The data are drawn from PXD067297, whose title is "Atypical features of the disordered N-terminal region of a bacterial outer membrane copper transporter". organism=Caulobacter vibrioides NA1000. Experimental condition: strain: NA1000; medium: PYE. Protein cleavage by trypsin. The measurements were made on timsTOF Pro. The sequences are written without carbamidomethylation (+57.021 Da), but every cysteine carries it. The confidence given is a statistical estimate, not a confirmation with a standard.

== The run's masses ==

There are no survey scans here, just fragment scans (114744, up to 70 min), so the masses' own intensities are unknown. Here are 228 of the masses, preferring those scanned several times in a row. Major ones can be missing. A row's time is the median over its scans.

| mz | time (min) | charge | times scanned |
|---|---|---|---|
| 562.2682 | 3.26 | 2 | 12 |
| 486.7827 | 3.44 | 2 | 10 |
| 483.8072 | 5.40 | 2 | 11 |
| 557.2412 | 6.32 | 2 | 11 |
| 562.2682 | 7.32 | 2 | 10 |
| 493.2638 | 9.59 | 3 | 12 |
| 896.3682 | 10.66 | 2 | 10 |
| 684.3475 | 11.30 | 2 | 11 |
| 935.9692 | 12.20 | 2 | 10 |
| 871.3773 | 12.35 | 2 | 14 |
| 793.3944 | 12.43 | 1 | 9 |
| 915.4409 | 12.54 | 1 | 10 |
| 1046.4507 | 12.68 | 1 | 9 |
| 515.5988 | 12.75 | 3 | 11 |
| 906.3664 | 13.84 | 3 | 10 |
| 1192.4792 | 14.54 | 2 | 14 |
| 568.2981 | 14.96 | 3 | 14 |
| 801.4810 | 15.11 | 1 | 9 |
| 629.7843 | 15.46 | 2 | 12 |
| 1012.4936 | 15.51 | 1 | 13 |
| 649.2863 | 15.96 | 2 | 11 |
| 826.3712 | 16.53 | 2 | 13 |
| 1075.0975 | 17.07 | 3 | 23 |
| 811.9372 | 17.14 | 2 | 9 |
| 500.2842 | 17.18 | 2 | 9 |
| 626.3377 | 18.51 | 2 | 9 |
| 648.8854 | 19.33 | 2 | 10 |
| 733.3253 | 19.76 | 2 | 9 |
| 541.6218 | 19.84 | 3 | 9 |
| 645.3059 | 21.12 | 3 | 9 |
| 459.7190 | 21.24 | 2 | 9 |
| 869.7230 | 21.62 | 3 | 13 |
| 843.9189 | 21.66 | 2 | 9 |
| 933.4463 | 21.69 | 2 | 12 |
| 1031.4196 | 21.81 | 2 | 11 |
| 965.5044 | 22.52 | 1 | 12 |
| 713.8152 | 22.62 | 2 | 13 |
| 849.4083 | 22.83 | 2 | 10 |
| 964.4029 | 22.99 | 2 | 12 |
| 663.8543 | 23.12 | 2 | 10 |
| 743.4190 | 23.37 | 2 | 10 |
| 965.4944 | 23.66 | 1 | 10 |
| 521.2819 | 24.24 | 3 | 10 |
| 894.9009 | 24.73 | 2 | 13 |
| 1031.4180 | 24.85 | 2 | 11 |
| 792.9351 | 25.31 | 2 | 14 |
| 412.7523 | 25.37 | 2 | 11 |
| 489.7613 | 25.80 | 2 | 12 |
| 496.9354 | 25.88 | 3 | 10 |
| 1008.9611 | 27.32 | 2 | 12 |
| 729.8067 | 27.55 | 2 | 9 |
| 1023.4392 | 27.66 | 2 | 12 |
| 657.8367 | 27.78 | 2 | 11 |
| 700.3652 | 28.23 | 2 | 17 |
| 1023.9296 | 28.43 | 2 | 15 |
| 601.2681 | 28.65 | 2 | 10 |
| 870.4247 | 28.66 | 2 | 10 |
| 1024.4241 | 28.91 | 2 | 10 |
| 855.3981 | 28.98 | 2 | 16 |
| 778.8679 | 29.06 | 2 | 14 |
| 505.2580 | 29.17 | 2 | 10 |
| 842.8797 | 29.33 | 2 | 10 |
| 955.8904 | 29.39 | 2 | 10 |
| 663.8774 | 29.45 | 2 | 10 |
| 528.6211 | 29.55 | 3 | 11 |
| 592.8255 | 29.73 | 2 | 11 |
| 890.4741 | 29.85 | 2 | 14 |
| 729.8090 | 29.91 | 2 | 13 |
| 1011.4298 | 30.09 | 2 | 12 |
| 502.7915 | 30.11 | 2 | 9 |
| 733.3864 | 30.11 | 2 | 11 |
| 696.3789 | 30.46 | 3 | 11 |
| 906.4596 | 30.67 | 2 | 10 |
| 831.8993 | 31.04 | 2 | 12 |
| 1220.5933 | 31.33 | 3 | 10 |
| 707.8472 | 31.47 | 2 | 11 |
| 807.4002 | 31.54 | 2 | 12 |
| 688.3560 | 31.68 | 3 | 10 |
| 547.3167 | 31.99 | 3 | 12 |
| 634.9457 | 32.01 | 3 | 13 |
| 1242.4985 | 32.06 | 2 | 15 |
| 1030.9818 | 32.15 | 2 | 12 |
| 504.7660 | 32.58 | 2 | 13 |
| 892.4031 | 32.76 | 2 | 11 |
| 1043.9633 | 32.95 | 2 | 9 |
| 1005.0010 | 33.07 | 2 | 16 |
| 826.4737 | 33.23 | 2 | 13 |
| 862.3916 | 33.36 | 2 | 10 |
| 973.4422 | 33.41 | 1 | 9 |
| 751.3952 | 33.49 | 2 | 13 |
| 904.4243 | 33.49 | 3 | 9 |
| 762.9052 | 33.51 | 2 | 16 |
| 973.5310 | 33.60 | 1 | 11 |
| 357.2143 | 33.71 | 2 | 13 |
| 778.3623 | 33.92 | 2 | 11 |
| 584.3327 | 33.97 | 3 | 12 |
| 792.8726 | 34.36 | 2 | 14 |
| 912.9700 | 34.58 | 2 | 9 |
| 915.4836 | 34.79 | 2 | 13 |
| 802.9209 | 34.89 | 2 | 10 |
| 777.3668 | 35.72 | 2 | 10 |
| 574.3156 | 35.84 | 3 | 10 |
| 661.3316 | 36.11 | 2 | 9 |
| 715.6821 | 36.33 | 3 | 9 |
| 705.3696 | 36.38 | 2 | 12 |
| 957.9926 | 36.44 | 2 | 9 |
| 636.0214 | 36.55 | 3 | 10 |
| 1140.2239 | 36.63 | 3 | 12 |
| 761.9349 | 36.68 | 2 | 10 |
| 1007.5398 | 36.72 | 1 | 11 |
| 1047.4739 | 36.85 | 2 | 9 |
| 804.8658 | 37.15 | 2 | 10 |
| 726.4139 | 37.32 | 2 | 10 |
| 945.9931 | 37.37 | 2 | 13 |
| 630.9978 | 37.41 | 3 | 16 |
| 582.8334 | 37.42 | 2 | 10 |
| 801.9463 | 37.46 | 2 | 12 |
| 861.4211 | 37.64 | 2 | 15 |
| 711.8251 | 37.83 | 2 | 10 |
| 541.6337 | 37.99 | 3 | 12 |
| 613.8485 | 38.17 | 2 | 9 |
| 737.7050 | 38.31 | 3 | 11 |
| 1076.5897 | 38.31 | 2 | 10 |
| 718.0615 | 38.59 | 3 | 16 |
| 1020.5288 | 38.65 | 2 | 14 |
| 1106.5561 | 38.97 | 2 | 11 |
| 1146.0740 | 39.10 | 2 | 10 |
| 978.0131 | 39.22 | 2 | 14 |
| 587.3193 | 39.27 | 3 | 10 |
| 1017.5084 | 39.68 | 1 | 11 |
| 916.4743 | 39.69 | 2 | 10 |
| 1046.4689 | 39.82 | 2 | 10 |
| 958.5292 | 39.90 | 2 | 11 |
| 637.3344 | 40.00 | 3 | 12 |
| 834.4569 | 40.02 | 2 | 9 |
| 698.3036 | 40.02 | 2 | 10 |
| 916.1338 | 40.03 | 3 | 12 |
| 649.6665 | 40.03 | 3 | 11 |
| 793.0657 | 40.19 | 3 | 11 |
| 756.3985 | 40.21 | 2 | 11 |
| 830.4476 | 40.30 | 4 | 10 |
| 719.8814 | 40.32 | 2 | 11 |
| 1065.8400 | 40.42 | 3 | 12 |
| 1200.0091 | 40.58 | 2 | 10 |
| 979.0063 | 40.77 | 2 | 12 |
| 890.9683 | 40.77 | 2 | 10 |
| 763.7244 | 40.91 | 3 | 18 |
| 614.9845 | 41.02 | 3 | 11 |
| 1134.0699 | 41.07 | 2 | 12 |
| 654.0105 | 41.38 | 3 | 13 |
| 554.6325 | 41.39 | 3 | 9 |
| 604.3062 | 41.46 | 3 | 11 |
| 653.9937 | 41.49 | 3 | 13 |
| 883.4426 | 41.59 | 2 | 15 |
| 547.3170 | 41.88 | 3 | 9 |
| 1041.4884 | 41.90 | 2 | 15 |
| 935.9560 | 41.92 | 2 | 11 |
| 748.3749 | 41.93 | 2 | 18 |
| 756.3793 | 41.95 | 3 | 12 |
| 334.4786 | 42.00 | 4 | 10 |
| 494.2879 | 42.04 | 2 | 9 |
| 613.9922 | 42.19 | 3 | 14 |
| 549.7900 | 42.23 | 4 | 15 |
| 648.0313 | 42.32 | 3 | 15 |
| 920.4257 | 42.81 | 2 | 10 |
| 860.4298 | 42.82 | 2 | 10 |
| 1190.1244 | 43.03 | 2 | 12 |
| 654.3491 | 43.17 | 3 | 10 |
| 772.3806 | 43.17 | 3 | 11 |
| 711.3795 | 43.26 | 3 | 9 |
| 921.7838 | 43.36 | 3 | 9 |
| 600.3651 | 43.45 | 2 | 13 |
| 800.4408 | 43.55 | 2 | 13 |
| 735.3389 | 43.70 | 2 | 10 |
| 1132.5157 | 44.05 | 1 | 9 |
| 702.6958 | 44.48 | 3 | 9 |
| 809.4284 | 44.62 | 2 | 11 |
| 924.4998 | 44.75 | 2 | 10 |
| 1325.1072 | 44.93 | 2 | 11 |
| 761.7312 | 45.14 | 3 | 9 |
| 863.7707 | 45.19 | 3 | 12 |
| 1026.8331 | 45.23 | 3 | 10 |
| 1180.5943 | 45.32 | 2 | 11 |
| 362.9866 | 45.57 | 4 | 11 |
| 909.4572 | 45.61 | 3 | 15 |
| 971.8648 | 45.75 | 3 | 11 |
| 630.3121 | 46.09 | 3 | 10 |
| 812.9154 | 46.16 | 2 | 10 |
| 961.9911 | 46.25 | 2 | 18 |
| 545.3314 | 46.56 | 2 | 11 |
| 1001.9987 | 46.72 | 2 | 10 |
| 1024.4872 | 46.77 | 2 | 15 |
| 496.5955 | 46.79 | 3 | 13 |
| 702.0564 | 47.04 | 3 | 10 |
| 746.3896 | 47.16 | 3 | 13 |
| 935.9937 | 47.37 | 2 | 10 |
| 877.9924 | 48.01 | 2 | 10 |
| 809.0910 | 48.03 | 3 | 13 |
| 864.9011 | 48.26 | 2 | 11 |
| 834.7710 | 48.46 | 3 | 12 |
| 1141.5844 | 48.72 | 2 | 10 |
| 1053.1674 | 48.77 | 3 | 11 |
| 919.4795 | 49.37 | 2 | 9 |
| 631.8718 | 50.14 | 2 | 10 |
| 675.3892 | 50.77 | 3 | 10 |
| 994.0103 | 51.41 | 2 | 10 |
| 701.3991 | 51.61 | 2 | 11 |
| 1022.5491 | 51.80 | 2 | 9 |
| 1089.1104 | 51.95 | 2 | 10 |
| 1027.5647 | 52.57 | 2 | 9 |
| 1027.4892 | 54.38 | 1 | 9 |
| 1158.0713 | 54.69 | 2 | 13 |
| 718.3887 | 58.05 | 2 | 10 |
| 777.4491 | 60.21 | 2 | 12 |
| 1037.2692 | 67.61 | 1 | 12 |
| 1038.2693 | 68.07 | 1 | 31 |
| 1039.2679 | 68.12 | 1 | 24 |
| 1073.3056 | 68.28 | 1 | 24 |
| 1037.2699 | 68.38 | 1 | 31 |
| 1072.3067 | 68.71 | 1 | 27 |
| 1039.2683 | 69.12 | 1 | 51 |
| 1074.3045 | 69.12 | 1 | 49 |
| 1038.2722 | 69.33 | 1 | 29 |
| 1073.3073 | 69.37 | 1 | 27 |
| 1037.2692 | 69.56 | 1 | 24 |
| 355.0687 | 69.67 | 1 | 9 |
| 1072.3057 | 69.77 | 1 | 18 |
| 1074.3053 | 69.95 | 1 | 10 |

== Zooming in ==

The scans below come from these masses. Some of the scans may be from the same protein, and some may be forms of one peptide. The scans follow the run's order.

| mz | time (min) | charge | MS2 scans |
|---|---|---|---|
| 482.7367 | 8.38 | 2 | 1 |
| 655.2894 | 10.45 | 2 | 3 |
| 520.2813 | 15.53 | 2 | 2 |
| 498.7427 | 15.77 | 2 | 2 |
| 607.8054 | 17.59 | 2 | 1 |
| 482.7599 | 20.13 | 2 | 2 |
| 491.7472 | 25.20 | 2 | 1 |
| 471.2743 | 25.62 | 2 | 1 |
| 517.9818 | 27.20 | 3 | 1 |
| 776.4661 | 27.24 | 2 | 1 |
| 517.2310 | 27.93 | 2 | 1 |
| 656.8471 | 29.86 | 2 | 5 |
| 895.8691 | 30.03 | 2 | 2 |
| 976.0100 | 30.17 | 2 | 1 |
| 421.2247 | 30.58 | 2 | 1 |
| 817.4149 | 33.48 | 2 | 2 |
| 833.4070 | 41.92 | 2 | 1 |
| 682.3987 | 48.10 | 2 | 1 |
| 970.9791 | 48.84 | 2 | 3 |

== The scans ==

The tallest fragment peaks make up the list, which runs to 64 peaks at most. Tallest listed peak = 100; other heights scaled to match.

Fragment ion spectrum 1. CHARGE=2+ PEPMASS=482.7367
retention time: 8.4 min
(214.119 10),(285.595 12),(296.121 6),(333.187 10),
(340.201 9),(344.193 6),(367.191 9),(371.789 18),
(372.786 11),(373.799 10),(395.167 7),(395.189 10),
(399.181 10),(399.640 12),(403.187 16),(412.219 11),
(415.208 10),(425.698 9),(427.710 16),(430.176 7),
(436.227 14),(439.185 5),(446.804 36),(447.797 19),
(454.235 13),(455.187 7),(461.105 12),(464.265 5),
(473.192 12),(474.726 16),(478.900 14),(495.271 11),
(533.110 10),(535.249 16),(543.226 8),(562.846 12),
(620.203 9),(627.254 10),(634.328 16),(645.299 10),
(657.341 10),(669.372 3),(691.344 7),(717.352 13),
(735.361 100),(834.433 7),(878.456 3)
Peptide matches:
#1 TQTVSDASR	0.99
Protein: Transporter, major facilitator superfamily SucD (CCNA_01191, A0A0H3C8V4)
Peak annotations:
(214.119 10) <?>,(285.595 12) <?>,(296.121 6) <?>,(333.187 10) <y3+>,
(340.201 9) <?>,(344.193 6) <?>,(367.191 9) <?>,(371.789 18) <?>,
(372.786 11) <?>,(373.799 10) <?>,(395.167 7) <?>,(395.189 10) <?>,
(399.181 10) <?>,(399.640 12) <?>,(403.187 16) <?>,(412.219 11) <b4-H2O+>,
(415.208 10) <?>,(425.698 9) <?>,(427.710 16) <?>,(430.176 7) <?>,
(436.227 14) <?>,(439.185 5) <?>,(446.804 36) <?>,(447.797 19) <?>,
(454.235 13) <?>,(455.187 7) <?>,(461.105 12) <?>,(464.265 5) <?>,
(473.192 12) <?>,(474.726 16) <?>,(478.900 14) <?>,(495.271 11) <?>,
(533.110 10) <?>,(535.249 16) <y5+>,(543.226 8) <?>,(562.846 12) <?>,
(620.203 9) <?>,(627.254 10) <?>,(634.328 16) <y6+>,(645.299 10) <?>,
(657.341 10) <?>,(669.372 3) <?>,(691.344 7) <?>,(717.352 13) <y7-H2O+>,
(735.361 100) <y7+>,(834.433 7) <?>,(878.456 3) <?>

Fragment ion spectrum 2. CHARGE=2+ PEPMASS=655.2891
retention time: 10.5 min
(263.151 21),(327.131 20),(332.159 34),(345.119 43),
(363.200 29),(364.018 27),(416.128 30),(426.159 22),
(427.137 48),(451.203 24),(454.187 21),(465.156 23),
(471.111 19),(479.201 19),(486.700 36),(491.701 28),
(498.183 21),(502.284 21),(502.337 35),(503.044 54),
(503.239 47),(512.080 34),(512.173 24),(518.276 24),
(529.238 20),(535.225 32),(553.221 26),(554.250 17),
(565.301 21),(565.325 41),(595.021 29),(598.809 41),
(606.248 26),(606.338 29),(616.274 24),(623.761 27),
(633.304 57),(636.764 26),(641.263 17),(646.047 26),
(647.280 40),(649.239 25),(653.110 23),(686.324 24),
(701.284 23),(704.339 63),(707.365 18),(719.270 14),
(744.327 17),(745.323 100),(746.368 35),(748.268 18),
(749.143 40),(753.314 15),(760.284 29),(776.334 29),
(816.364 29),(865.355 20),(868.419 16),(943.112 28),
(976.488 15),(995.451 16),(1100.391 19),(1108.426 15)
Peptide matches:
#1 ADQQYANTDAGR	0.45
#2 another sequence or form	0.55
Protein: DUF885 domain-containing protein (CCNA_02093, A0A0H3C9R8), if the peptide is right
Peak annotations:
(263.151 21) <?>,(327.131 20) <?>,(332.159 34) <?>,(345.119 43) <?>,
(363.200 29) <?>,(364.018 27) <?>,(416.128 30) <?>,(426.159 22) <b4-NH3+>,
(427.137 48) <?>,(451.203 24) <?>,(454.187 21) <?>,(465.156 23) <?>,
(471.111 19) <?>,(479.201 19) <?>,(486.700 36) <?>,(491.701 28) <?>,
(498.183 21) <?>,(502.284 21) <?>,(502.337 35) <?>,(503.044 54) <?>,
(503.239 47) <?>,(512.080 34) <?>,(512.173 24) <?>,(518.276 24) <?>,
(529.238 20) <?>,(535.225 32) <?>,(553.221 26) <?>,(554.250 17) <?>,
(565.301 21) <?>,(565.325 41) <?>,(595.021 29) <?>,(598.809 41) <?>,
(606.248 26) <b5+>,(606.338 29) <?>,(616.274 24) <y6-NH3+>,(623.761 27) <?>,
(633.304 57) <y6+>,(636.764 26) <?>,(641.263 17) <?>,(646.047 26) <?>,
(647.280 40) <?>,(649.239 25) <?>,(653.110 23) <?>,(686.324 24) <y7-H2O+>,
(701.284 23) <?>,(704.339 63) <y7+>,(707.365 18) <?>,(719.270 14) <?>,
(744.327 17) <?>,(745.323 100) <?>,(746.368 35) <?>,(748.268 18) <?>,
(749.143 40) <?>,(753.314 15) <?>,(760.284 29) <?>,(776.334 29) <?>,
(816.364 29) <?>,(865.355 20) <?>,(868.419 16) <?>,(943.112 28) <?>,
(976.488 15) <?>,(995.451 16) <y9+>,(1100.391 19) <?>,(1108.426 15) <?>

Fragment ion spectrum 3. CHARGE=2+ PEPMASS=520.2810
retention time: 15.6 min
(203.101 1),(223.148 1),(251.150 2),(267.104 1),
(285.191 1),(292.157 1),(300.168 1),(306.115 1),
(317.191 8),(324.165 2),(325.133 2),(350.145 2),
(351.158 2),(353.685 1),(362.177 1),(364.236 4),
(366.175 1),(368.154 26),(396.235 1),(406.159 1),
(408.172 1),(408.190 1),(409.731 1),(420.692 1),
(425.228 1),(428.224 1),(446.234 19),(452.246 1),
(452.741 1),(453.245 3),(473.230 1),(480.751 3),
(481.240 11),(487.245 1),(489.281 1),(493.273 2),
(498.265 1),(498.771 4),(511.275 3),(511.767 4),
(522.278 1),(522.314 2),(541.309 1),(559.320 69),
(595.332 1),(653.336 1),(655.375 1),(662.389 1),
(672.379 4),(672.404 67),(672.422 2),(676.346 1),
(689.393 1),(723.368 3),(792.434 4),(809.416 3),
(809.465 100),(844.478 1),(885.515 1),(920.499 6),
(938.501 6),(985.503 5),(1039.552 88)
Peptide matches:
#1 TEHLIEAAR	0.99
Protein: Imidazole glycerol phosphate synthase subunit HisF (hisF, B8GW15)
Peak annotations:
(203.101 1) <a2+>,(223.148 1) <?>,(251.150 2) <internal HL>,(267.104 1) <?>,
(285.191 1) <?>,(292.157 1) <?>,(300.168 1) <y3-NH3+>,(306.115 1) <?>,
(317.191 8) <y3+>,(324.165 2) <?>,(325.133 2) <?>,(350.145 2) <b3-H2O+>,
(351.158 2) <?>,(353.685 1) <?>,(362.177 1) <?>,(364.236 4) <internal HLI>,
(366.175 1) <?>,(368.154 26) <b3+>,(396.235 1) <y7-H2O++>,(406.159 1) <?>,
(408.172 1) <?>,(408.190 1) <?>,(409.731 1) <?>,(420.692 1) <?>,
(425.228 1) <?>,(428.224 1) <y4-H2O+>,(446.234 19) <y4+>,(452.246 1) <?>,
(452.741 1) <?>,(453.245 3) <a4+>,(473.230 1) <?>,(480.751 3) <?>,
(481.240 11) <b4+>,(487.245 1) <?>,(489.281 1) <?>,(493.273 2) <internal EHLI>,
(498.265 1) <?>,(498.771 4) <?>,(511.275 3) <precursor-H2O++>,(511.767 4) <precursor-NH3++>,
(522.278 1) <?>,(522.314 2) <?>,(541.309 1) <y5-H2O+>,(559.320 69) <y5+>,
(595.332 1) <?>,(653.336 1) <?>,(655.375 1) <y6-NH3+>,(662.389 1) <?>,
(672.379 4) <?>,(672.404 67) <y6+>,(672.422 2) <?>,(676.346 1) <?>,
(689.393 1) <?>,(723.368 3) <b6+>,(792.434 4) <y7-NH3+>,(809.416 3) <?>,
(809.465 100) <y7+>,(844.478 1) <?>,(885.515 1) <?>,(920.499 6) <y8-H2O+>,
(938.501 6) <y8+>,(985.503 5) <?>,(1039.552 88) <precursor+>

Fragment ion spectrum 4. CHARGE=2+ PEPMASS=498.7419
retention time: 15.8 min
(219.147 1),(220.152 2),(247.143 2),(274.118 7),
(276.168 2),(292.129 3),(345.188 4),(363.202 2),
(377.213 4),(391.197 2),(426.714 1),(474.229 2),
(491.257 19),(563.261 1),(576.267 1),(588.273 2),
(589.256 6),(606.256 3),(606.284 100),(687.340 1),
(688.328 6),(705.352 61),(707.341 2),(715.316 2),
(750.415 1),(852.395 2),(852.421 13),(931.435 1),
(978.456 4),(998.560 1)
Peptide matches:
#1 GSFVDNTTR	0.99
Protein: Enoyl-[acyl-carrier-protein] reductase [NADH] (fabI, A0A0H3CEH0)
Peak annotations:
(219.147 1) <?>,(220.152 2) <?>,(247.143 2) <internal FV>,(274.118 7) <b3-H2O+>,
(276.168 2) <y2+>,(292.129 3) <b3+>,(345.188 4) <?>,(363.202 2) <a4+>,
(377.213 4) <y3+>,(391.197 2) <b4+>,(426.714 1) <y7++>,(474.229 2) <y4-NH3+>,
(491.257 19) <y4+>,(563.261 1) <?>,(576.267 1) <?>,(588.273 2) <y5-H2O+>,
(589.256 6) <y5-NH3+>,(606.256 3) <?>,(606.284 100) <y5+>,(687.340 1) <y6-H2O+>,
(688.328 6) <y6-NH3+>,(705.352 61) <y6+>,(707.341 2) <?>,(715.316 2) <?>,
(750.415 1) <?>,(852.395 2) <?>,(852.421 13) <y7+>,(931.435 1) <?>,
(978.456 4) <?>,(998.560 1) <?>

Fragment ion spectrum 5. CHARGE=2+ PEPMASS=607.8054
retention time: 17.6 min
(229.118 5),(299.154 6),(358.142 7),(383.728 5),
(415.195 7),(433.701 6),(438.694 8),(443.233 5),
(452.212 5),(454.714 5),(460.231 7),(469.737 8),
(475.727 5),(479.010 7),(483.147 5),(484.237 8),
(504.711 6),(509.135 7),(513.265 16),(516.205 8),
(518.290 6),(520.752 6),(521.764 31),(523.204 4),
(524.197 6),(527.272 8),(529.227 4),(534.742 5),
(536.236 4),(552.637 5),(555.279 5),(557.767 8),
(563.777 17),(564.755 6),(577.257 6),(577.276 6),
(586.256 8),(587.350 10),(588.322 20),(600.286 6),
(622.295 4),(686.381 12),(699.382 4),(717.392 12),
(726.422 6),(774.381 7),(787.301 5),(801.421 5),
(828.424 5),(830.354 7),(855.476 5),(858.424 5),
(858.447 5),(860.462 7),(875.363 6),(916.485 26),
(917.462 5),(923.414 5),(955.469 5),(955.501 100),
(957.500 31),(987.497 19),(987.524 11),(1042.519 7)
Peptide matches:
#1 ATSPGDVAQNVR	0.90
Protein: TonB-dependent receptor (CCNA_01869, A0A0H3C7M0)
Peak annotations:
(229.118 5) <?>,(299.154 6) <?>,(358.142 7) <?>,(383.728 5) <?>,
(415.195 7) <?>,(433.701 6) <?>,(438.694 8) <?>,(443.233 5) <?>,
(452.212 5) <?>,(454.714 5) <?>,(460.231 7) <?>,(469.737 8) <y9-NH3++>,
(475.727 5) <?>,(479.010 7) <?>,(483.147 5) <?>,(484.237 8) <?>,
(504.711 6) <?>,(509.135 7) <?>,(513.265 16) <?>,(516.205 8) <?>,
(518.290 6) <?>,(520.752 6) <?>,(521.764 31) <y10++>,(523.204 4) <?>,
(524.197 6) <?>,(527.272 8) <?>,(529.227 4) <b6+>,(534.742 5) <?>,
(536.236 4) <?>,(552.637 5) <?>,(555.279 5) <?>,(557.767 8) <?>,
(563.777 17) <y11-NH3++>,(564.755 6) <?>,(577.257 6) <?>,(577.276 6) <?>,
(586.256 8) <?>,(587.350 10) <?>,(588.322 20) <?>,(600.286 6) <?>,
(622.295 4) <?>,(686.381 12) <y6+>,(699.382 4) <?>,(717.392 12) <?>,
(726.422 6) <?>,(774.381 7) <?>,(787.301 5) <?>,(801.421 5) <y7+>,
(828.424 5) <?>,(830.354 7) <?>,(855.476 5) <?>,(858.424 5) <?>,
(858.447 5) <y8+>,(860.462 7) <?>,(875.363 6) <?>,(916.485 26) <?>,
(917.462 5) <?>,(923.414 5) <b10-H2O+>,(955.469 5) <?>,(955.501 100) <y9+>,
(957.500 31) <?>,(987.497 19) <?>,(987.524 11) <?>,(1042.519 7) <y10+>

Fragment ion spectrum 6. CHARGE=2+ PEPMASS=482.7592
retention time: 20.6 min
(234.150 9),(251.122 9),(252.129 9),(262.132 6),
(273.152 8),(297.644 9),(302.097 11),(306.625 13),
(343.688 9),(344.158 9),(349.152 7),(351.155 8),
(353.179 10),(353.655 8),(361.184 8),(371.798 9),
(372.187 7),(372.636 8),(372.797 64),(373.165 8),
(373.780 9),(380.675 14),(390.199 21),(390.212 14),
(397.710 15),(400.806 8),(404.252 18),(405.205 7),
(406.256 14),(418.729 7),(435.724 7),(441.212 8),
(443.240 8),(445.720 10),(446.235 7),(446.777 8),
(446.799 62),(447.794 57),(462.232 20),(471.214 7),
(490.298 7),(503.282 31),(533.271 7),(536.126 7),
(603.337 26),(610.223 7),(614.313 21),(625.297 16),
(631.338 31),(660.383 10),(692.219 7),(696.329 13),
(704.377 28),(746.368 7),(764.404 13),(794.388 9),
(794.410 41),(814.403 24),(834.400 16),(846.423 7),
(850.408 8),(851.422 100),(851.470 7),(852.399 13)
Peptide matches:
#1 LGYQIQDK	0.99
Protein: TonB-dependent receptor (CCNA_01869, A0A0H3C7M0)
Peak annotations:
(234.150 9) <?>,(251.122 9) <?>,(252.129 9) <?>,(262.132 6) <?>,
(273.152 8) <?>,(297.644 9) <?>,(302.097 11) <?>,(306.625 13) <?>,
(343.688 9) <?>,(344.158 9) <?>,(349.152 7) <internal GYQ>,(351.155 8) <?>,
(353.179 10) <?>,(353.655 8) <?>,(361.184 8) <?>,(371.798 9) <?>,
(372.187 7) <y3-H2O+>,(372.636 8) <?>,(372.797 64) <?>,(373.165 8) <y3-NH3+>,
(373.780 9) <?>,(380.675 14) <?>,(390.199 21) <y3+>,(390.212 14) <?>,
(397.710 15) <y6++>,(400.806 8) <?>,(404.252 18) <?>,(405.205 7) <?>,
(406.256 14) <?>,(418.729 7) <?>,(435.724 7) <?>,(441.212 8) <?>,
(443.240 8) <?>,(445.720 10) <?>,(446.235 7) <?>,(446.777 8) <?>,
(446.799 62) <?>,(447.794 57) <?>,(462.232 20) <b4+>,(471.214 7) <?>,
(490.298 7) <?>,(503.282 31) <y4+>,(533.271 7) <internal YQIQ>,(536.126 7) <?>,
(603.337 26) <?>,(610.223 7) <?>,(614.313 21) <y5-NH3+>,(625.297 16) <?>,
(631.338 31) <y5+>,(660.383 10) <?>,(692.219 7) <?>,(696.329 13) <?>,
(704.377 28) <?>,(746.368 7) <?>,(764.404 13) <?>,(794.388 9) <?>,
(794.410 41) <y6+>,(814.403 24) <?>,(834.400 16) <y7-NH3+>,(846.423 7) <?>,
(850.408 8) <?>,(851.422 100) <y7+>,(851.470 7) <?>,(852.399 13) <?>

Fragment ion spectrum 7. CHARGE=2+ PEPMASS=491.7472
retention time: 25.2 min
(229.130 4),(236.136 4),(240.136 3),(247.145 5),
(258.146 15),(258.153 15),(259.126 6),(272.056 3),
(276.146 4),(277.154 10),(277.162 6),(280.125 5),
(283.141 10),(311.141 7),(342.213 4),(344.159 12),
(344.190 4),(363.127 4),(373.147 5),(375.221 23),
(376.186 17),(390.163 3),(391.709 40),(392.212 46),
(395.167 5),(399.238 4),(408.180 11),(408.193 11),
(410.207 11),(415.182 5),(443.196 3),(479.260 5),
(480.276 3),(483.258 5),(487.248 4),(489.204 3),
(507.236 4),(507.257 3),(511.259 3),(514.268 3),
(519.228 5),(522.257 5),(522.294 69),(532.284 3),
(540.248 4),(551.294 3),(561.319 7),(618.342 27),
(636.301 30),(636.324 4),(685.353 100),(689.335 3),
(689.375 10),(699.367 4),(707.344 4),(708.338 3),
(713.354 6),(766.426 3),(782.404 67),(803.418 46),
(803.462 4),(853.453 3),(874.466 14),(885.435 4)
Peptide matches:
#1 EAPYFVEK	0.99
Protein: ferredoxin--NADP(+) reductase (CCNA_03314, A0A0H3CCT2)
Peak annotations:
(229.130 4) <?>,(236.136 4) <?>,(240.136 3) <?>,(247.145 5) <internal FV>,
(258.146 15) <y2-H2O+>,(258.153 15) <?>,(259.126 6) <y2-NH3+>,(272.056 3) <?>,
(276.146 4) <?>,(277.154 10) <?>,(277.162 6) <?>,(280.125 5) <b3-H2O+>,
(283.141 10) <?>,(311.141 7) <internal YF>,(342.213 4) <?>,(344.159 12) <?>,
(344.190 4) <?>,(363.127 4) <?>,(373.147 5) <?>,(375.221 23) <y3+>,
(376.186 17) <internal FVE>,(390.163 3) <?>,(391.709 40) <y6++>,(392.212 46) <?>,
(395.167 5) <?>,(399.238 4) <?>,(408.180 11) <?>,(408.193 11) <internal PYF>,
(410.207 11) <internal YFV>,(415.182 5) <?>,(443.196 3) <b4-H2O+>,(479.260 5) <?>,
(480.276 3) <?>,(483.258 5) <?>,(487.248 4) <?>,(489.204 3) <?>,
(507.236 4) <?>,(507.257 3) <internal PYFV>,(511.259 3) <?>,(514.268 3) <?>,
(519.228 5) <?>,(522.257 5) <?>,(522.294 69) <y4+>,(532.284 3) <?>,
(540.248 4) <?>,(551.294 3) <?>,(561.319 7) <?>,(618.342 27) <?>,
(636.301 30) <internal PYFVE>,(636.324 4) <?>,(685.353 100) <y5+>,(689.335 3) <b6-H2O+>,
(689.375 10) <?>,(699.367 4) <?>,(707.344 4) <b6+>,(708.338 3) <?>,
(713.354 6) <?>,(766.426 3) <?>,(782.404 67) <y6+>,(803.418 46) <?>,
(803.462 4) <?>,(853.453 3) <y7+>,(874.466 14) <?>,(885.435 4) <?>

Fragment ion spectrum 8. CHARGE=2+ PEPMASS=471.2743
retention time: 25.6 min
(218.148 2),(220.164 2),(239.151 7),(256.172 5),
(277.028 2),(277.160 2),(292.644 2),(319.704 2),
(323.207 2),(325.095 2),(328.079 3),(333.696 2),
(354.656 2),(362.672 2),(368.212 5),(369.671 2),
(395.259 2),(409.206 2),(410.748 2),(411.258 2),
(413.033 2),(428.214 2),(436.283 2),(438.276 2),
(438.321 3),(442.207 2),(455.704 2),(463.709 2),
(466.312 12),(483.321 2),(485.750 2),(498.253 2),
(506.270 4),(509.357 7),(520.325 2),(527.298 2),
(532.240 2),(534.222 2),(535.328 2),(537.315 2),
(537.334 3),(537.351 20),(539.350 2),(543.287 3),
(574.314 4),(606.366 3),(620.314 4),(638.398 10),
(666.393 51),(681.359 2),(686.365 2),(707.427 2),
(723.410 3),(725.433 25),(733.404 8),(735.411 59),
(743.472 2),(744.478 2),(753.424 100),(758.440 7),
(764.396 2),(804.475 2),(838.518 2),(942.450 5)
Peptide matches:
#1 VRPLAESIG	0.95
Protein: Enoyl-[acyl-carrier-protein] reductase [NADH] (fabI, A0A0H3CEH0)
Peak annotations:
(218.148 2) <?>,(220.164 2) <?>,(239.151 7) <b2-NH3+>,(256.172 5) <b2+>,
(277.028 2) <?>,(277.160 2) <?>,(292.644 2) <?>,(319.704 2) <?>,
(323.207 2) <?>,(325.095 2) <?>,(328.079 3) <?>,(333.696 2) <b6++>,
(354.656 2) <?>,(362.672 2) <?>,(368.212 5) <b7-H2O++>,(369.671 2) <?>,
(395.259 2) <?>,(409.206 2) <?>,(410.748 2) <?>,(411.258 2) <?>,
(413.033 2) <?>,(428.214 2) <?>,(436.283 2) <?>,(438.276 2) <?>,
(438.321 3) <?>,(442.207 2) <?>,(455.704 2) <?>,(463.709 2) <?>,
(466.312 12) <b4+>,(483.321 2) <?>,(485.750 2) <?>,(498.253 2) <internal PLAES>,
(506.270 4) <?>,(509.357 7) <a5+>,(520.325 2) <b5-NH3+>,(527.298 2) <?>,
(532.240 2) <?>,(534.222 2) <?>,(535.328 2) <?>,(537.315 2) <?>,
(537.334 3) <?>,(537.351 20) <b5+>,(539.350 2) <?>,(543.287 3) <?>,
(574.314 4) <?>,(606.366 3) <?>,(620.314 4) <?>,(638.398 10) <a6+>,
(666.393 51) <b6+>,(681.359 2) <?>,(686.365 2) <y7+>,(707.427 2) <?>,
(723.410 3) <?>,(725.433 25) <a7+>,(733.404 8) <?>,(735.411 59) <b7-H2O+>,
(743.472 2) <?>,(744.478 2) <?>,(753.424 100) <b7+>,(758.440 7) <?>,
(764.396 2) <?>,(804.475 2) <?>,(838.518 2) <?>,(942.450 5) <?>

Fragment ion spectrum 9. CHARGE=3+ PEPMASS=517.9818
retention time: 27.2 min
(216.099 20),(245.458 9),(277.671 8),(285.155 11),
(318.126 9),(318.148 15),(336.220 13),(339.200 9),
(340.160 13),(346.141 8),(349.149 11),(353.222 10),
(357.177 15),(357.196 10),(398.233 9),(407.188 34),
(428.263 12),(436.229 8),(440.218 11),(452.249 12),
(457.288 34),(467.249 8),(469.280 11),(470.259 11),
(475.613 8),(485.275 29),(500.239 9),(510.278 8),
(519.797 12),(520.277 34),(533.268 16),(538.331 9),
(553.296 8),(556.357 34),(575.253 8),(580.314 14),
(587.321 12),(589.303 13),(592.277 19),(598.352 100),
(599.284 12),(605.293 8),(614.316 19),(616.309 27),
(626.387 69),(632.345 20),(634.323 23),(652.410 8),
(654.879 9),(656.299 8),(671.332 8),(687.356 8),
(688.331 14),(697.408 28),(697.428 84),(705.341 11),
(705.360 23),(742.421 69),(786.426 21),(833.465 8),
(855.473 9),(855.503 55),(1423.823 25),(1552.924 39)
Peptide matches:
#1 KPTGTLVLDAVRPGK	0.90
Protein: ferredoxin--NADP(+) reductase (CCNA_03314, A0A0H3CCT2)
Peak annotations:
(216.099 20) <?>,(245.458 9) <?>,(277.671 8) <?>,(285.155 11) <?>,
(318.126 9) <?>,(318.148 15) <?>,(336.220 13) <?>,(339.200 9) <?>,
(340.160 13) <?>,(346.141 8) <?>,(349.149 11) <?>,(353.222 10) <?>,
(357.177 15) <internal PTGT>,(357.196 10) <?>,(398.233 9) <?>,(407.188 34) <?>,
(428.263 12) <y8++>,(436.229 8) <?>,(440.218 11) <?>,(452.249 12) <?>,
(457.288 34) <y4+>,(467.249 8) <?>,(469.280 11) <y9-NH3++>,(470.259 11) <internal PTGTL>,
(475.613 8) <?>,(485.275 29) <b5+>,(500.239 9) <?>,(510.278 8) <?>,
(519.797 12) <?>,(520.277 34) <?>,(533.268 16) <?>,(538.331 9) <?>,
(553.296 8) <?>,(556.357 34) <y5+>,(575.253 8) <?>,(580.314 14) <?>,
(587.321 12) <?>,(589.303 13) <?>,(592.277 19) <?>,(598.352 100) <b6+>,
(599.284 12) <?>,(605.293 8) <?>,(614.316 19) <?>,(616.309 27) <?>,
(626.387 69) <b12++>,(632.345 20) <?>,(634.323 23) <?>,(652.410 8) <?>,
(654.879 9) <y13-H2O++>,(656.299 8) <?>,(671.332 8) <?>,(687.356 8) <?>,
(688.331 14) <?>,(697.408 28) <?>,(697.428 84) <b7+>,(705.341 11) <?>,
(705.360 23) <?>,(742.421 69) <y7+>,(786.426 21) <?>,(833.465 8) <?>,
(855.473 9) <?>,(855.503 55) <y8+>,(1423.823 25) <y14+>,(1552.924 39) <?>

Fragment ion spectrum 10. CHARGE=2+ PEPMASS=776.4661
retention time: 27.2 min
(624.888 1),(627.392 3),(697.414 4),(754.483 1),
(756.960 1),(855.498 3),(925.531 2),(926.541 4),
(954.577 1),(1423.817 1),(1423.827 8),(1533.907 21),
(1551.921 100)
Same neutral mass as scan 9, at another charge and at about the same time. Shared peaks include that scan's b7+, y8+ and y14+.
Peptide matches:
#1 KPTGTLVLDAVRPGK	0.90
Protein: ferredoxin--NADP(+) reductase (CCNA_03314, A0A0H3CCT2)
Peak annotations:
(624.888 1) <?>,(627.392 3) <y6+>,(697.414 4) <b7+>,(754.483 1) <?>,
(756.960 1) <?>,(855.498 3) <y8+>,(925.531 2) <b9+>,(926.541 4) <?>,
(954.577 1) <y9+>,(1423.817 1) <?>,(1423.827 8) <y14+>,(1533.907 21) <?>,
(1551.921 100) <precursor+>

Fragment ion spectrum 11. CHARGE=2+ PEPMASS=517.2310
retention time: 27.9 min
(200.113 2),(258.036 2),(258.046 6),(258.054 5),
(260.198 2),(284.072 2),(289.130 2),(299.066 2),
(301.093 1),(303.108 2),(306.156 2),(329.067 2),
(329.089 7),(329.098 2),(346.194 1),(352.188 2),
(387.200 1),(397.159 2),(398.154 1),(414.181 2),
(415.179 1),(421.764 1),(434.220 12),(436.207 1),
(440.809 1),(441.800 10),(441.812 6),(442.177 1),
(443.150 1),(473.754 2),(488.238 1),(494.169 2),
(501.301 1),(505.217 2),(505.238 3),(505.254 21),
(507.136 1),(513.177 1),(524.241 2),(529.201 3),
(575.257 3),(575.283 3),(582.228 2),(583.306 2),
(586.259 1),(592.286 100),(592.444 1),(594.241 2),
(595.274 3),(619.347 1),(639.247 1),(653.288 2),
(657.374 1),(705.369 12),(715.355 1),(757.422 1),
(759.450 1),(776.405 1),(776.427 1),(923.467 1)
Peptide matches:
#1 CN[Ammonia-loss]AISAGAMR	0.90
Protein: Enoyl-[acyl-carrier-protein] reductase [NADH] (fabI, A0A0H3CEH0)
Peak annotations:
(200.113 2) <?>,(258.036 2) <?>,(258.046 6) <?>,(258.054 5) <b2+>,
(260.198 2) <?>,(284.072 2) <?>,(289.130 2) <y2-NH3+>,(299.066 2) <?>,
(301.093 1) <a3+>,(303.108 2) <?>,(306.156 2) <y2+>,(329.067 2) <?>,
(329.089 7) <b3+>,(329.098 2) <?>,(346.194 1) <?>,(352.188 2) <?>,
(387.200 1) <?>,(397.159 2) <?>,(398.154 1) <?>,(414.181 2) <a4+>,
(415.179 1) <?>,(421.764 1) <?>,(434.220 12) <y4+>,(436.207 1) <?>,
(440.809 1) <?>,(441.800 10) <?>,(441.812 6) <?>,(442.177 1) <b4+>,
(443.150 1) <?>,(473.754 2) <?>,(488.238 1) <y5-NH3+>,(494.169 2) <?>,
(501.301 1) <?>,(505.217 2) <?>,(505.238 3) <?>,(505.254 21) <y5+>,
(507.136 1) <?>,(513.177 1) <?>,(524.241 2) <?>,(529.201 3) <b5+>,
(575.257 3) <y6-NH3+>,(575.283 3) <?>,(582.228 2) <b6-H2O+>,(583.306 2) <?>,
(586.259 1) <?>,(592.286 100) <y6+>,(592.444 1) <?>,(594.241 2) <?>,
(595.274 3) <?>,(619.347 1) <?>,(639.247 1) <b7-H2O+>,(653.288 2) <?>,
(657.374 1) <?>,(705.369 12) <y7+>,(715.355 1) <?>,(757.422 1) <?>,
(759.450 1) <?>,(776.405 1) <y8+>,(776.427 1) <?>,(923.467 1) <?>

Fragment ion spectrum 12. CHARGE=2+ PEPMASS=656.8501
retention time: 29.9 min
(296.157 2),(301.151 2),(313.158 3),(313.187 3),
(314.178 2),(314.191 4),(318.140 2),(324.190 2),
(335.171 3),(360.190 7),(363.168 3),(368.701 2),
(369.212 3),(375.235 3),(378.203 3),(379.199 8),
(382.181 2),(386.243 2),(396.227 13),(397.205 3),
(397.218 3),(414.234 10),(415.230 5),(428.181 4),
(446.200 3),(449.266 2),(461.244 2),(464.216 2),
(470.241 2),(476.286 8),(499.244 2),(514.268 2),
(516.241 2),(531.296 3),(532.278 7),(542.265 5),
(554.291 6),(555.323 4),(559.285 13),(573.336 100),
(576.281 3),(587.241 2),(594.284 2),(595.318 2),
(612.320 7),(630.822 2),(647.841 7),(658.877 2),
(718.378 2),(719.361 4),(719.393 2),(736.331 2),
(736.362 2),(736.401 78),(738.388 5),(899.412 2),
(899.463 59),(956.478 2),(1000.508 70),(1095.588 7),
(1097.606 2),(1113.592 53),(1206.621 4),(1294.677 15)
Peptide matches:
#1 AQLTYYPTVTR	0.99
Protein: ferredoxin--NADP(+) reductase (CCNA_03314, A0A0H3CCT2)
Peak annotations:
(296.157 2) <b3-NH3+>,(301.151 2) <?>,(313.158 3) <?>,(313.187 3) <b3+>,
(314.178 2) <?>,(314.191 4) <?>,(318.140 2) <?>,(324.190 2) <?>,
(335.171 3) <?>,(360.190 7) <y6-NH3++>,(363.168 3) <?>,(368.701 2) <y6++>,
(369.212 3) <?>,(375.235 3) <y3+>,(378.203 3) <internal LTY>,(379.199 8) <?>,
(382.181 2) <?>,(386.243 2) <?>,(396.227 13) <b4-H2O+>,(397.205 3) <b4-NH3+>,
(397.218 3) <?>,(414.234 10) <b4+>,(415.230 5) <?>,(428.181 4) <internal TYY>,
(446.200 3) <?>,(449.266 2) <?>,(461.244 2) <?>,(464.216 2) <?>,
(470.241 2) <?>,(476.286 8) <y4+>,(499.244 2) <?>,(514.268 2) <?>,
(516.241 2) <?>,(531.296 3) <?>,(532.278 7) <?>,(542.265 5) <?>,
(554.291 6) <?>,(555.323 4) <y5-H2O+>,(559.285 13) <b5-H2O+>,(573.336 100) <y5+>,
(576.281 3) <?>,(587.241 2) <?>,(594.284 2) <?>,(595.318 2) <?>,
(612.320 7) <y10-H2O++>,(630.822 2) <?>,(647.841 7) <precursor-H2O++>,(658.877 2) <?>,
(718.378 2) <?>,(719.361 4) <?>,(719.393 2) <?>,(736.331 2) <?>,
(736.362 2) <?>,(736.401 78) <y6+>,(738.388 5) <?>,(899.412 2) <?>,
(899.463 59) <y7+>,(956.478 2) <?>,(1000.508 70) <y8+>,(1095.588 7) <y9-H2O+>,
(1097.606 2) <?>,(1113.592 53) <y9+>,(1206.621 4) <?>,(1294.677 15) <?>

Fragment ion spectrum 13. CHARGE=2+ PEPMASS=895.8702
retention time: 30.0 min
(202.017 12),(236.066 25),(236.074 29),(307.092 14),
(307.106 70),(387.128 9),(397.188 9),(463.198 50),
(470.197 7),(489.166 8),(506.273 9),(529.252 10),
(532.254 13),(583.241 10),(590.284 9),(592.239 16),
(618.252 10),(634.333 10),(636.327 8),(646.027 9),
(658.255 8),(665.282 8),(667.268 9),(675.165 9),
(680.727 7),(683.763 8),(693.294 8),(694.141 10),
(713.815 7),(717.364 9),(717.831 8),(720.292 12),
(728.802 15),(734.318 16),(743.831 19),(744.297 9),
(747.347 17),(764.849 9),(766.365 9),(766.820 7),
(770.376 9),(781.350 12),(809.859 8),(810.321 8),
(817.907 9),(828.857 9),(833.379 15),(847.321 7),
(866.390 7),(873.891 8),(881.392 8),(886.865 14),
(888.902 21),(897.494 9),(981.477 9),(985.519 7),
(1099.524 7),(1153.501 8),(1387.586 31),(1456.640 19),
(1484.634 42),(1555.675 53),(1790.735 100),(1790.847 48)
Peptide matches:
#1 AFSAMKEDTSMEGVAGC	0.50
#2 another sequence or form	0.50
Protein: Enoyl-[acyl-carrier-protein] reductase [NADH] (fabI, A0A0H3CEH0), if the peptide is right
Peak annotations:
(202.017 12) <?>,(236.066 25) <y2+>,(236.074 29) <?>,(307.092 14) <?>,
(307.106 70) <y3+>,(387.128 9) <?>,(397.188 9) <?>,(463.198 50) <y5+>,
(470.197 7) <?>,(489.166 8) <?>,(506.273 9) <?>,(529.252 10) <?>,
(532.254 13) <?>,(583.241 10) <?>,(590.284 9) <?>,(592.239 16) <y6+>,
(618.252 10) <?>,(634.333 10) <?>,(636.327 8) <b6+>,(646.027 9) <?>,
(658.255 8) <?>,(665.282 8) <?>,(667.268 9) <?>,(675.165 9) <?>,
(680.727 7) <?>,(683.763 8) <?>,(693.294 8) <b13++>,(694.141 10) <?>,
(713.815 7) <?>,(717.364 9) <?>,(717.831 8) <?>,(720.292 12) <?>,
(728.802 15) <?>,(734.318 16) <b14-NH3++>,(743.831 19) <?>,(744.297 9) <?>,
(747.347 17) <b7-H2O+>,(764.849 9) <?>,(766.365 9) <?>,(766.820 7) <?>,
(770.376 9) <?>,(781.350 12) <?>,(809.859 8) <?>,(810.321 8) <y8+>,
(817.907 9) <?>,(828.857 9) <?>,(833.379 15) <?>,(847.321 7) <?>,
(866.390 7) <?>,(873.891 8) <?>,(881.392 8) <?>,(886.865 14) <precursor-H2O++>,
(888.902 21) <?>,(897.494 9) <?>,(981.477 9) <?>,(985.519 7) <?>,
(1099.524 7) <?>,(1153.501 8) <?>,(1387.586 31) <?>,(1456.640 19) <a14+>,
(1484.634 42) <b14+>,(1555.675 53) <b15+>,(1790.735 100) <precursor+>,(1790.847 48) <?>

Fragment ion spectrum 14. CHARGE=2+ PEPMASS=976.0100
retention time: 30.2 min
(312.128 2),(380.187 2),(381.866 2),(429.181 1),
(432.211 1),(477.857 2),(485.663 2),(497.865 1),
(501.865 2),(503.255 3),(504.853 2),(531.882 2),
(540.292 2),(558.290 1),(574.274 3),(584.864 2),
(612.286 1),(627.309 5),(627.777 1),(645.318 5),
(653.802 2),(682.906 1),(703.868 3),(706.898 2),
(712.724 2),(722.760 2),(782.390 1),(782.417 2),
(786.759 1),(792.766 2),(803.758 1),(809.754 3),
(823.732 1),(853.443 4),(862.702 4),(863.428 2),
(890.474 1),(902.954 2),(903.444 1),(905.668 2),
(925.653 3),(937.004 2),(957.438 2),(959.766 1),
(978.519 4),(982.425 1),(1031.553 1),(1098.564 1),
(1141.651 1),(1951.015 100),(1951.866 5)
Peptide matches:
#1 TATASAAAPVKEAPYFVEK	0.90
Protein: ferredoxin--NADP(+) reductase (CCNA_03314, A0A0H3CCT2)
Peak annotations:
(312.128 2) <?>,(380.187 2) <?>,(381.866 2) <?>,(429.181 1) <?>,
(432.211 1) <b5+>,(477.857 2) <?>,(485.663 2) <?>,(497.865 1) <?>,
(501.865 2) <?>,(503.255 3) <b6+>,(504.853 2) <?>,(531.882 2) <?>,
(540.292 2) <?>,(558.290 1) <?>,(574.274 3) <b7+>,(584.864 2) <?>,
(612.286 1) <?>,(627.309 5) <b8-H2O+>,(627.777 1) <?>,(645.318 5) <b8+>,
(653.802 2) <?>,(682.906 1) <?>,(703.868 3) <?>,(706.898 2) <?>,
(712.724 2) <?>,(722.760 2) <?>,(782.390 1) <?>,(782.417 2) <y6+>,
(786.759 1) <?>,(792.766 2) <?>,(803.758 1) <?>,(809.754 3) <?>,
(823.732 1) <?>,(853.443 4) <y7+>,(862.702 4) <?>,(863.428 2) <?>,
(890.474 1) <?>,(902.954 2) <b18++>,(903.444 1) <?>,(905.668 2) <?>,
(925.653 3) <?>,(937.004 2) <?>,(957.438 2) <?>,(959.766 1) <?>,
(978.519 4) <?>,(982.425 1) <?>,(1031.553 1) <?>,(1098.564 1) <b12+>,
(1141.651 1) <?>,(1951.015 100) <precursor+>,(1951.866 5) <?>

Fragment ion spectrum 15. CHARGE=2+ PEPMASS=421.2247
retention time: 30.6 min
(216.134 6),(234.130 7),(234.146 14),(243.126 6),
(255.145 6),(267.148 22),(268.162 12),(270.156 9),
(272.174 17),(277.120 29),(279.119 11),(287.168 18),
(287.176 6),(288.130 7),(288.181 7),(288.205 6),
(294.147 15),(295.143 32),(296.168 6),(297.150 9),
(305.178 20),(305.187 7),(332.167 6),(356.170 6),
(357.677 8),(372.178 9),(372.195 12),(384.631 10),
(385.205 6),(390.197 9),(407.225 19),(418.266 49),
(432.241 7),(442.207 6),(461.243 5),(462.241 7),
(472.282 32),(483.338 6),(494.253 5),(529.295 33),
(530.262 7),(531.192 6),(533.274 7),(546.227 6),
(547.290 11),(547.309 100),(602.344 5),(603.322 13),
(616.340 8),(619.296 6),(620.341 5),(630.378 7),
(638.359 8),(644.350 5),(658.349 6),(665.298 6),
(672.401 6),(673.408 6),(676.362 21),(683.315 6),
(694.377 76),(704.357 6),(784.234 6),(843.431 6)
Peptide matches:
#1 FFEIASK	0.99
Protein: 3-hydroxyisobutyrate dehydrogenase (CCNA_01416, A0A0H3C9B4)
Peak annotations:
(216.134 6) <y2-H2O+>,(234.130 7) <?>,(234.146 14) <y2+>,(243.126 6) <?>,
(255.145 6) <?>,(267.148 22) <a2+>,(268.162 12) <?>,(270.156 9) <?>,
(272.174 17) <?>,(277.120 29) <internal FE>,(279.119 11) <?>,(287.168 18) <y3-H2O+>,
(287.176 6) <?>,(288.130 7) <?>,(288.181 7) <?>,(288.205 6) <?>,
(294.147 15) <?>,(295.143 32) <b2+>,(296.168 6) <?>,(297.150 9) <?>,
(305.178 20) <y3+>,(305.187 7) <?>,(332.167 6) <?>,(356.170 6) <?>,
(357.677 8) <?>,(372.178 9) <?>,(372.195 12) <?>,(384.631 10) <?>,
(385.205 6) <?>,(390.197 9) <?>,(407.225 19) <?>,(418.266 49) <y4+>,
(432.241 7) <?>,(442.207 6) <?>,(461.243 5) <?>,(462.241 7) <?>,
(472.282 32) <?>,(483.338 6) <?>,(494.253 5) <?>,(529.295 33) <y5-H2O+>,
(530.262 7) <?>,(531.192 6) <?>,(533.274 7) <?>,(546.227 6) <?>,
(547.290 11) <?>,(547.309 100) <y5+>,(602.344 5) <?>,(603.322 13) <?>,
(616.340 8) <?>,(619.296 6) <?>,(620.341 5) <?>,(630.378 7) <?>,
(638.359 8) <?>,(644.350 5) <?>,(658.349 6) <?>,(665.298 6) <?>,
(672.401 6) <?>,(673.408 6) <?>,(676.362 21) <y6-H2O+>,(683.315 6) <?>,
(694.377 76) <y6+>,(704.357 6) <?>,(784.234 6) <?>,(843.431 6) <?>

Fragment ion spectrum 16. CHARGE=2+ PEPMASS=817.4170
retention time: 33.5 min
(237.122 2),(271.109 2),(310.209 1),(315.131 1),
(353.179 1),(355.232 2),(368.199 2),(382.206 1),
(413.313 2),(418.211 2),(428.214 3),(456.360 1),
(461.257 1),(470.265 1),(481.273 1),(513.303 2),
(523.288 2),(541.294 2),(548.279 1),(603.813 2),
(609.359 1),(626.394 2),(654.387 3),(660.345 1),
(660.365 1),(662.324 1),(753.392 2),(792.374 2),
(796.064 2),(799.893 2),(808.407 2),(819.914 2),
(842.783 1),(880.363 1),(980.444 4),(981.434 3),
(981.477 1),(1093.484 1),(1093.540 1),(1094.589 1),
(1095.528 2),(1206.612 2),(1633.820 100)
Peptide matches:
#1 GAGEILLTSMDRDGAK	0.90
Protein: Imidazole glycerol phosphate synthase subunit HisF (hisF, B8GW15)
Peak annotations:
(237.122 2) <?>,(271.109 2) <?>,(310.209 1) <?>,(315.131 1) <b4+>,
(353.179 1) <?>,(355.232 2) <?>,(368.199 2) <?>,(382.206 1) <?>,
(413.313 2) <?>,(418.211 2) <?>,(428.214 3) <b5+>,(456.360 1) <?>,
(461.257 1) <?>,(470.265 1) <?>,(481.273 1) <?>,(513.303 2) <a6+>,
(523.288 2) <b6-H2O+>,(541.294 2) <b6+>,(548.279 1) <?>,(603.813 2) <y11++>,
(609.359 1) <?>,(626.394 2) <a7+>,(654.387 3) <b7+>,(660.345 1) <y12++>,
(660.365 1) <?>,(662.324 1) <?>,(753.392 2) <y14++>,(792.374 2) <y7+>,
(796.064 2) <?>,(799.893 2) <?>,(808.407 2) <precursor-H2O++>,(819.914 2) <?>,
(842.783 1) <?>,(880.363 1) <?>,(980.444 4) <y9+>,(981.434 3) <?>,
(981.477 1) <?>,(1093.484 1) <?>,(1093.540 1) <y10+>,(1094.589 1) <?>,
(1095.528 2) <?>,(1206.612 2) <y11+>,(1633.820 100) <precursor+>

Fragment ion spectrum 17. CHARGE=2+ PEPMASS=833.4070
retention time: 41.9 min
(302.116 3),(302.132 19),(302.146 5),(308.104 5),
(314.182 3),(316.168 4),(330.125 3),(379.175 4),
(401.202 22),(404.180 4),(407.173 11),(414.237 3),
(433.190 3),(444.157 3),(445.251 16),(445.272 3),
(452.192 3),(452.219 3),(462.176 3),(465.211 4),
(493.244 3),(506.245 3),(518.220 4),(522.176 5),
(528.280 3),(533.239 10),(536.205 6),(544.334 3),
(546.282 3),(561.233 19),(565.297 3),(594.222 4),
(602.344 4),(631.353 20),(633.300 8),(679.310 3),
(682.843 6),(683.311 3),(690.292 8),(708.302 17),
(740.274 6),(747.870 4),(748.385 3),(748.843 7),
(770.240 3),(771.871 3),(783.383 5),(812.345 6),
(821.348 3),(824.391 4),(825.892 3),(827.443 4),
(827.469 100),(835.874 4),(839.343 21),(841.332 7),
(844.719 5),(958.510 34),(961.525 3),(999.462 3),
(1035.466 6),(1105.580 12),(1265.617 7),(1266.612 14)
Peptide matches:
#1 TAEVCFMPVSVGGGVR	0.90
Protein: Imidazole glycerol phosphate synthase subunit HisF (hisF, B8GW15)
Peak annotations:
(302.116 3) <?>,(302.132 19) <b3+>,(302.146 5) <?>,(308.104 5) <internal CF>,
(314.182 3) <y3-NH3+>,(316.168 4) <?>,(330.125 3) <?>,(379.175 4) <?>,
(401.202 22) <b4+>,(404.180 4) <?>,(407.173 11) <internal VCF>,(414.237 3) <y9++>,
(433.190 3) <?>,(444.157 3) <?>,(445.251 16) <y5+>,(445.272 3) <?>,
(452.192 3) <?>,(452.219 3) <?>,(462.176 3) <?>,(465.211 4) <?>,
(493.244 3) <?>,(506.245 3) <?>,(518.220 4) <?>,(522.176 5) <?>,
(528.280 3) <?>,(533.239 10) <a5+>,(536.205 6) <?>,(544.334 3) <?>,
(546.282 3) <?>,(561.233 19) <b5+>,(565.297 3) <?>,(594.222 4) <?>,
(602.344 4) <?>,(631.353 20) <y7+>,(633.300 8) <y12++>,(679.310 3) <?>,
(682.843 6) <y13++>,(683.311 3) <?>,(690.292 8) <b6-H2O+>,(708.302 17) <b6+>,
(740.274 6) <?>,(747.870 4) <?>,(748.385 3) <?>,(748.843 7) <?>,
(770.240 3) <?>,(771.871 3) <?>,(783.383 5) <?>,(812.345 6) <?>,
(821.348 3) <?>,(824.391 4) <precursor-H2O++>,(825.892 3) <?>,(827.443 4) <?>,
(827.469 100) <y9+>,(835.874 4) <?>,(839.343 21) <b7+>,(841.332 7) <?>,
(844.719 5) <?>,(958.510 34) <y10+>,(961.525 3) <?>,(999.462 3) <?>,
(1035.466 6) <b9+>,(1105.580 12) <y11+>,(1265.617 7) <y12+>,(1266.612 14) <?>

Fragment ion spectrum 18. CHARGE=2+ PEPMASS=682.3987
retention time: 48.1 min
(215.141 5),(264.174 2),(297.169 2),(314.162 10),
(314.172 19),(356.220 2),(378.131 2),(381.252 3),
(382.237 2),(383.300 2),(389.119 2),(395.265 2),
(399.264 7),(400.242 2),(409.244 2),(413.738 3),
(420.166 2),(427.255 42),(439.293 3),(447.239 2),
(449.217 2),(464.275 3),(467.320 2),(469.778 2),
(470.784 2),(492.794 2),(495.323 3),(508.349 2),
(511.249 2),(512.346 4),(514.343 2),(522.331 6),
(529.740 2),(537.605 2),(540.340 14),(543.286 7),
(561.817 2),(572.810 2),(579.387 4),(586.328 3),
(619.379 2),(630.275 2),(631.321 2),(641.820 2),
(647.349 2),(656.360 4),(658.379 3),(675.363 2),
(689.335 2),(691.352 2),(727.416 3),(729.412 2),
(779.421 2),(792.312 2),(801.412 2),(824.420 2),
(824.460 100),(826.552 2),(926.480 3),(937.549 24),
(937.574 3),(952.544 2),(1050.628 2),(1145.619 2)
Peptide matches:
#1 EIALLPALPEAAR	0.90
Peak annotations:
(215.141 5) <a2+>,(264.174 2) <?>,(297.169 2) <?>,(314.162 10) <?>,
(314.172 19) <b3+>,(356.220 2) <?>,(378.131 2) <?>,(381.252 3) <?>,
(382.237 2) <?>,(383.300 2) <?>,(389.119 2) <?>,(395.265 2) <internal ALLP>,
(399.264 7) <?>,(400.242 2) <?>,(409.244 2) <b4-H2O+>,(413.738 3) <?>,
(420.166 2) <?>,(427.255 42) <b4+>,(439.293 3) <?>,(447.239 2) <?>,
(449.217 2) <?>,(464.275 3) <?>,(467.320 2) <?>,(469.778 2) <?>,
(470.784 2) <?>,(492.794 2) <?>,(495.323 3) <?>,(508.349 2) <?>,
(511.249 2) <?>,(512.346 4) <a5+>,(514.343 2) <?>,(522.331 6) <b5-H2O+>,
(529.740 2) <?>,(537.605 2) <?>,(540.340 14) <b5+>,(543.286 7) <y5+>,
(561.817 2) <?>,(572.810 2) <?>,(579.387 4) <?>,(586.328 3) <?>,
(619.379 2) <b6-H2O+>,(630.275 2) <?>,(631.321 2) <?>,(641.820 2) <?>,
(647.349 2) <?>,(656.360 4) <y6+>,(658.379 3) <?>,(675.363 2) <?>,
(689.335 2) <?>,(691.352 2) <?>,(727.416 3) <y7+>,(729.412 2) <?>,
(779.421 2) <?>,(792.312 2) <?>,(801.412 2) <?>,(824.420 2) <?>,
(824.460 100) <y8+>,(826.552 2) <?>,(926.480 3) <?>,(937.549 24) <y9+>,
(937.574 3) <?>,(952.544 2) <?>,(1050.628 2) <y10+>,(1145.619 2) <?>

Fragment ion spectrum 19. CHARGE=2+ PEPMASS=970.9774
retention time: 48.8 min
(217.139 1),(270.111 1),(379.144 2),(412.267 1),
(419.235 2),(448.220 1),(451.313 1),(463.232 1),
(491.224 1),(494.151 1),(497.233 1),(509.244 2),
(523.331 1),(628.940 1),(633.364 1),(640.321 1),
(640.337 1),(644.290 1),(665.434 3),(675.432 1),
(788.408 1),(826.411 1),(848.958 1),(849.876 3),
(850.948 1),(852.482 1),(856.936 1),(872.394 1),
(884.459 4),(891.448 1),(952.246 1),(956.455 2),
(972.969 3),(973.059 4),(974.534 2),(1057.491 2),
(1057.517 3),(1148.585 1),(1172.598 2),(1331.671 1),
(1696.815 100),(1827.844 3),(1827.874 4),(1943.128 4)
Peptide matches:
#1 LMPN[Deamidated]GGSLITMTYLGSER	0.15
#2 IMPN[Deamidated]GGSLITMTYLGSER	0.15
#3 another sequence or form	0.70
Leucine and isoleucine cannot be told apart here.
Protein: Enoyl-[acyl-carrier-protein] reductase [NADH] (fabI, A0A0H3CEH0), if the peptide is right
Peak annotations for the first candidate:
(217.139 1) <a2+>,(270.111 1) <internal PN[Deamidated]G>,(379.144 2) <?>,(412.267 1) <?>,
(419.235 2) <?>,(448.220 1) <y4+>,(451.313 1) <?>,(463.232 1) <?>,
(491.224 1) <?>,(494.151 1) <?>,(497.233 1) <?>,(509.244 2) <internal MTYL>,
(523.331 1) <?>,(628.940 1) <?>,(633.364 1) <?>,(640.321 1) <?>,
(640.337 1) <?>,(644.290 1) <?>,(665.434 3) <?>,(675.432 1) <?>,
(788.408 1) <?>,(826.411 1) <?>,(848.958 1) <?>,(849.876 3) <?>,
(850.948 1) <?>,(852.482 1) <?>,(856.936 1) <?>,(872.394 1) <?>,
(884.459 4) <b9+>,(891.448 1) <?>,(952.246 1) <?>,(956.455 2) <y8+>,
(972.969 3) <?>,(973.059 4) <?>,(974.534 2) <?>,(1057.491 2) <y9+>,
(1057.517 3) <?>,(1148.585 1) <?>,(1172.598 2) <?>,(1331.671 1) <?>,
(1696.815 100) <y16+>,(1827.844 3) <?>,(1827.874 4) <y17+>,(1943.128 4) <?>

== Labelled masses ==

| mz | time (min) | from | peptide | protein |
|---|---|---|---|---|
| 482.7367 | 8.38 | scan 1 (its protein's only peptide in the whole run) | TQTVSDASR | Transporter, major facilitator superfamily SucD (A0A0H3C8V4) (rests on one peptide) |
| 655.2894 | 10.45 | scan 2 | ADQQYANTDAGR (only a guess) | DUF885 domain-containing protein (A0A0H3C9R8), if the peptide is right |
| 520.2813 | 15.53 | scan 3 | TEHLIEAAR | hisF |
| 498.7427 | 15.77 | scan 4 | GSFVDNTTR | fabI |
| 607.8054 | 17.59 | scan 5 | ATSPGDVAQNVR | TonB-dependent receptor (A0A0H3C7M0) |
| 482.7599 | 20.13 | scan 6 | LGYQIQDK | TonB-dependent receptor (A0A0H3C7M0) |
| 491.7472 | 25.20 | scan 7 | EAPYFVEK | ferredoxin--NADP(+) reductase (A0A0H3CCT2) |
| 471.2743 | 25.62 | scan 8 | VRPLAESIG | fabI |
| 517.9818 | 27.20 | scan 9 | KPTGTLVLDAVRPGK | ferredoxin--NADP(+) reductase (A0A0H3CCT2) |
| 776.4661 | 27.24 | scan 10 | KPTGTLVLDAVRPGK | ferredoxin--NADP(+) reductase (A0A0H3CCT2) |
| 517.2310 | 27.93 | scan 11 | CN[Ammonia-loss]AISAGAMR | fabI |
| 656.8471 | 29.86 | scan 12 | AQLTYYPTVTR | ferredoxin--NADP(+) reductase (A0A0H3CCT2) |
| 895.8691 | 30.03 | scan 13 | AFSAMKEDTSMEGVAGC (only a guess) | fabI, if the peptide is right |
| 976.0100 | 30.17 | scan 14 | TATASAAAPVKEAPYFVEK | ferredoxin--NADP(+) reductase (A0A0H3CCT2) |
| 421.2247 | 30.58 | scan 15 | FFEIASK | 3-hydroxyisobutyrate dehydrogenase (A0A0H3C9B4) |
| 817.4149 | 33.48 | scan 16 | GAGEILLTSMDRDGAK | hisF |
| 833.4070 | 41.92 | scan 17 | TAEVCFMPVSVGGGVR | hisF |
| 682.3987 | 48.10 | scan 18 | EIALLPALPEAAR | - |
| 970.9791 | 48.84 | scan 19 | LMPN[Deamidated]GGSLITMTYLGSER (only a guess) | fabI, if the peptide is right |

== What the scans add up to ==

- Scans 3, 16 and 17: 3 peptides of Imidazole glycerol phosphate synthase subunit HisF (hisF, B8GW15). These scans cover residues 69-84, 166-181 and 209-217 of its 260 residues.
- Scans 4, 8 and 11: 3 peptides of Enoyl-[acyl-carrier-protein] reductase [NADH] (fabI, A0A0H3CEH0). These scans cover residues 57-65, 111-119 and 193-202 of its 271 residues. Scans 13 and 19 may belong here too.
- Scans 5 and 6: 2 peptides of TonB-dependent receptor (CCNA_01869, A0A0H3C7M0). These scans cover residues 184-191 and 334-345 of its 893 residues.
- Scans 7, 9, 10, 12 and 14: 4 peptides of ferredoxin--NADP(+) reductase (CCNA_03314, A0A0H3CCT2). These scans cover residues 37-55, 146-160 and 224-234 of its 310 residues.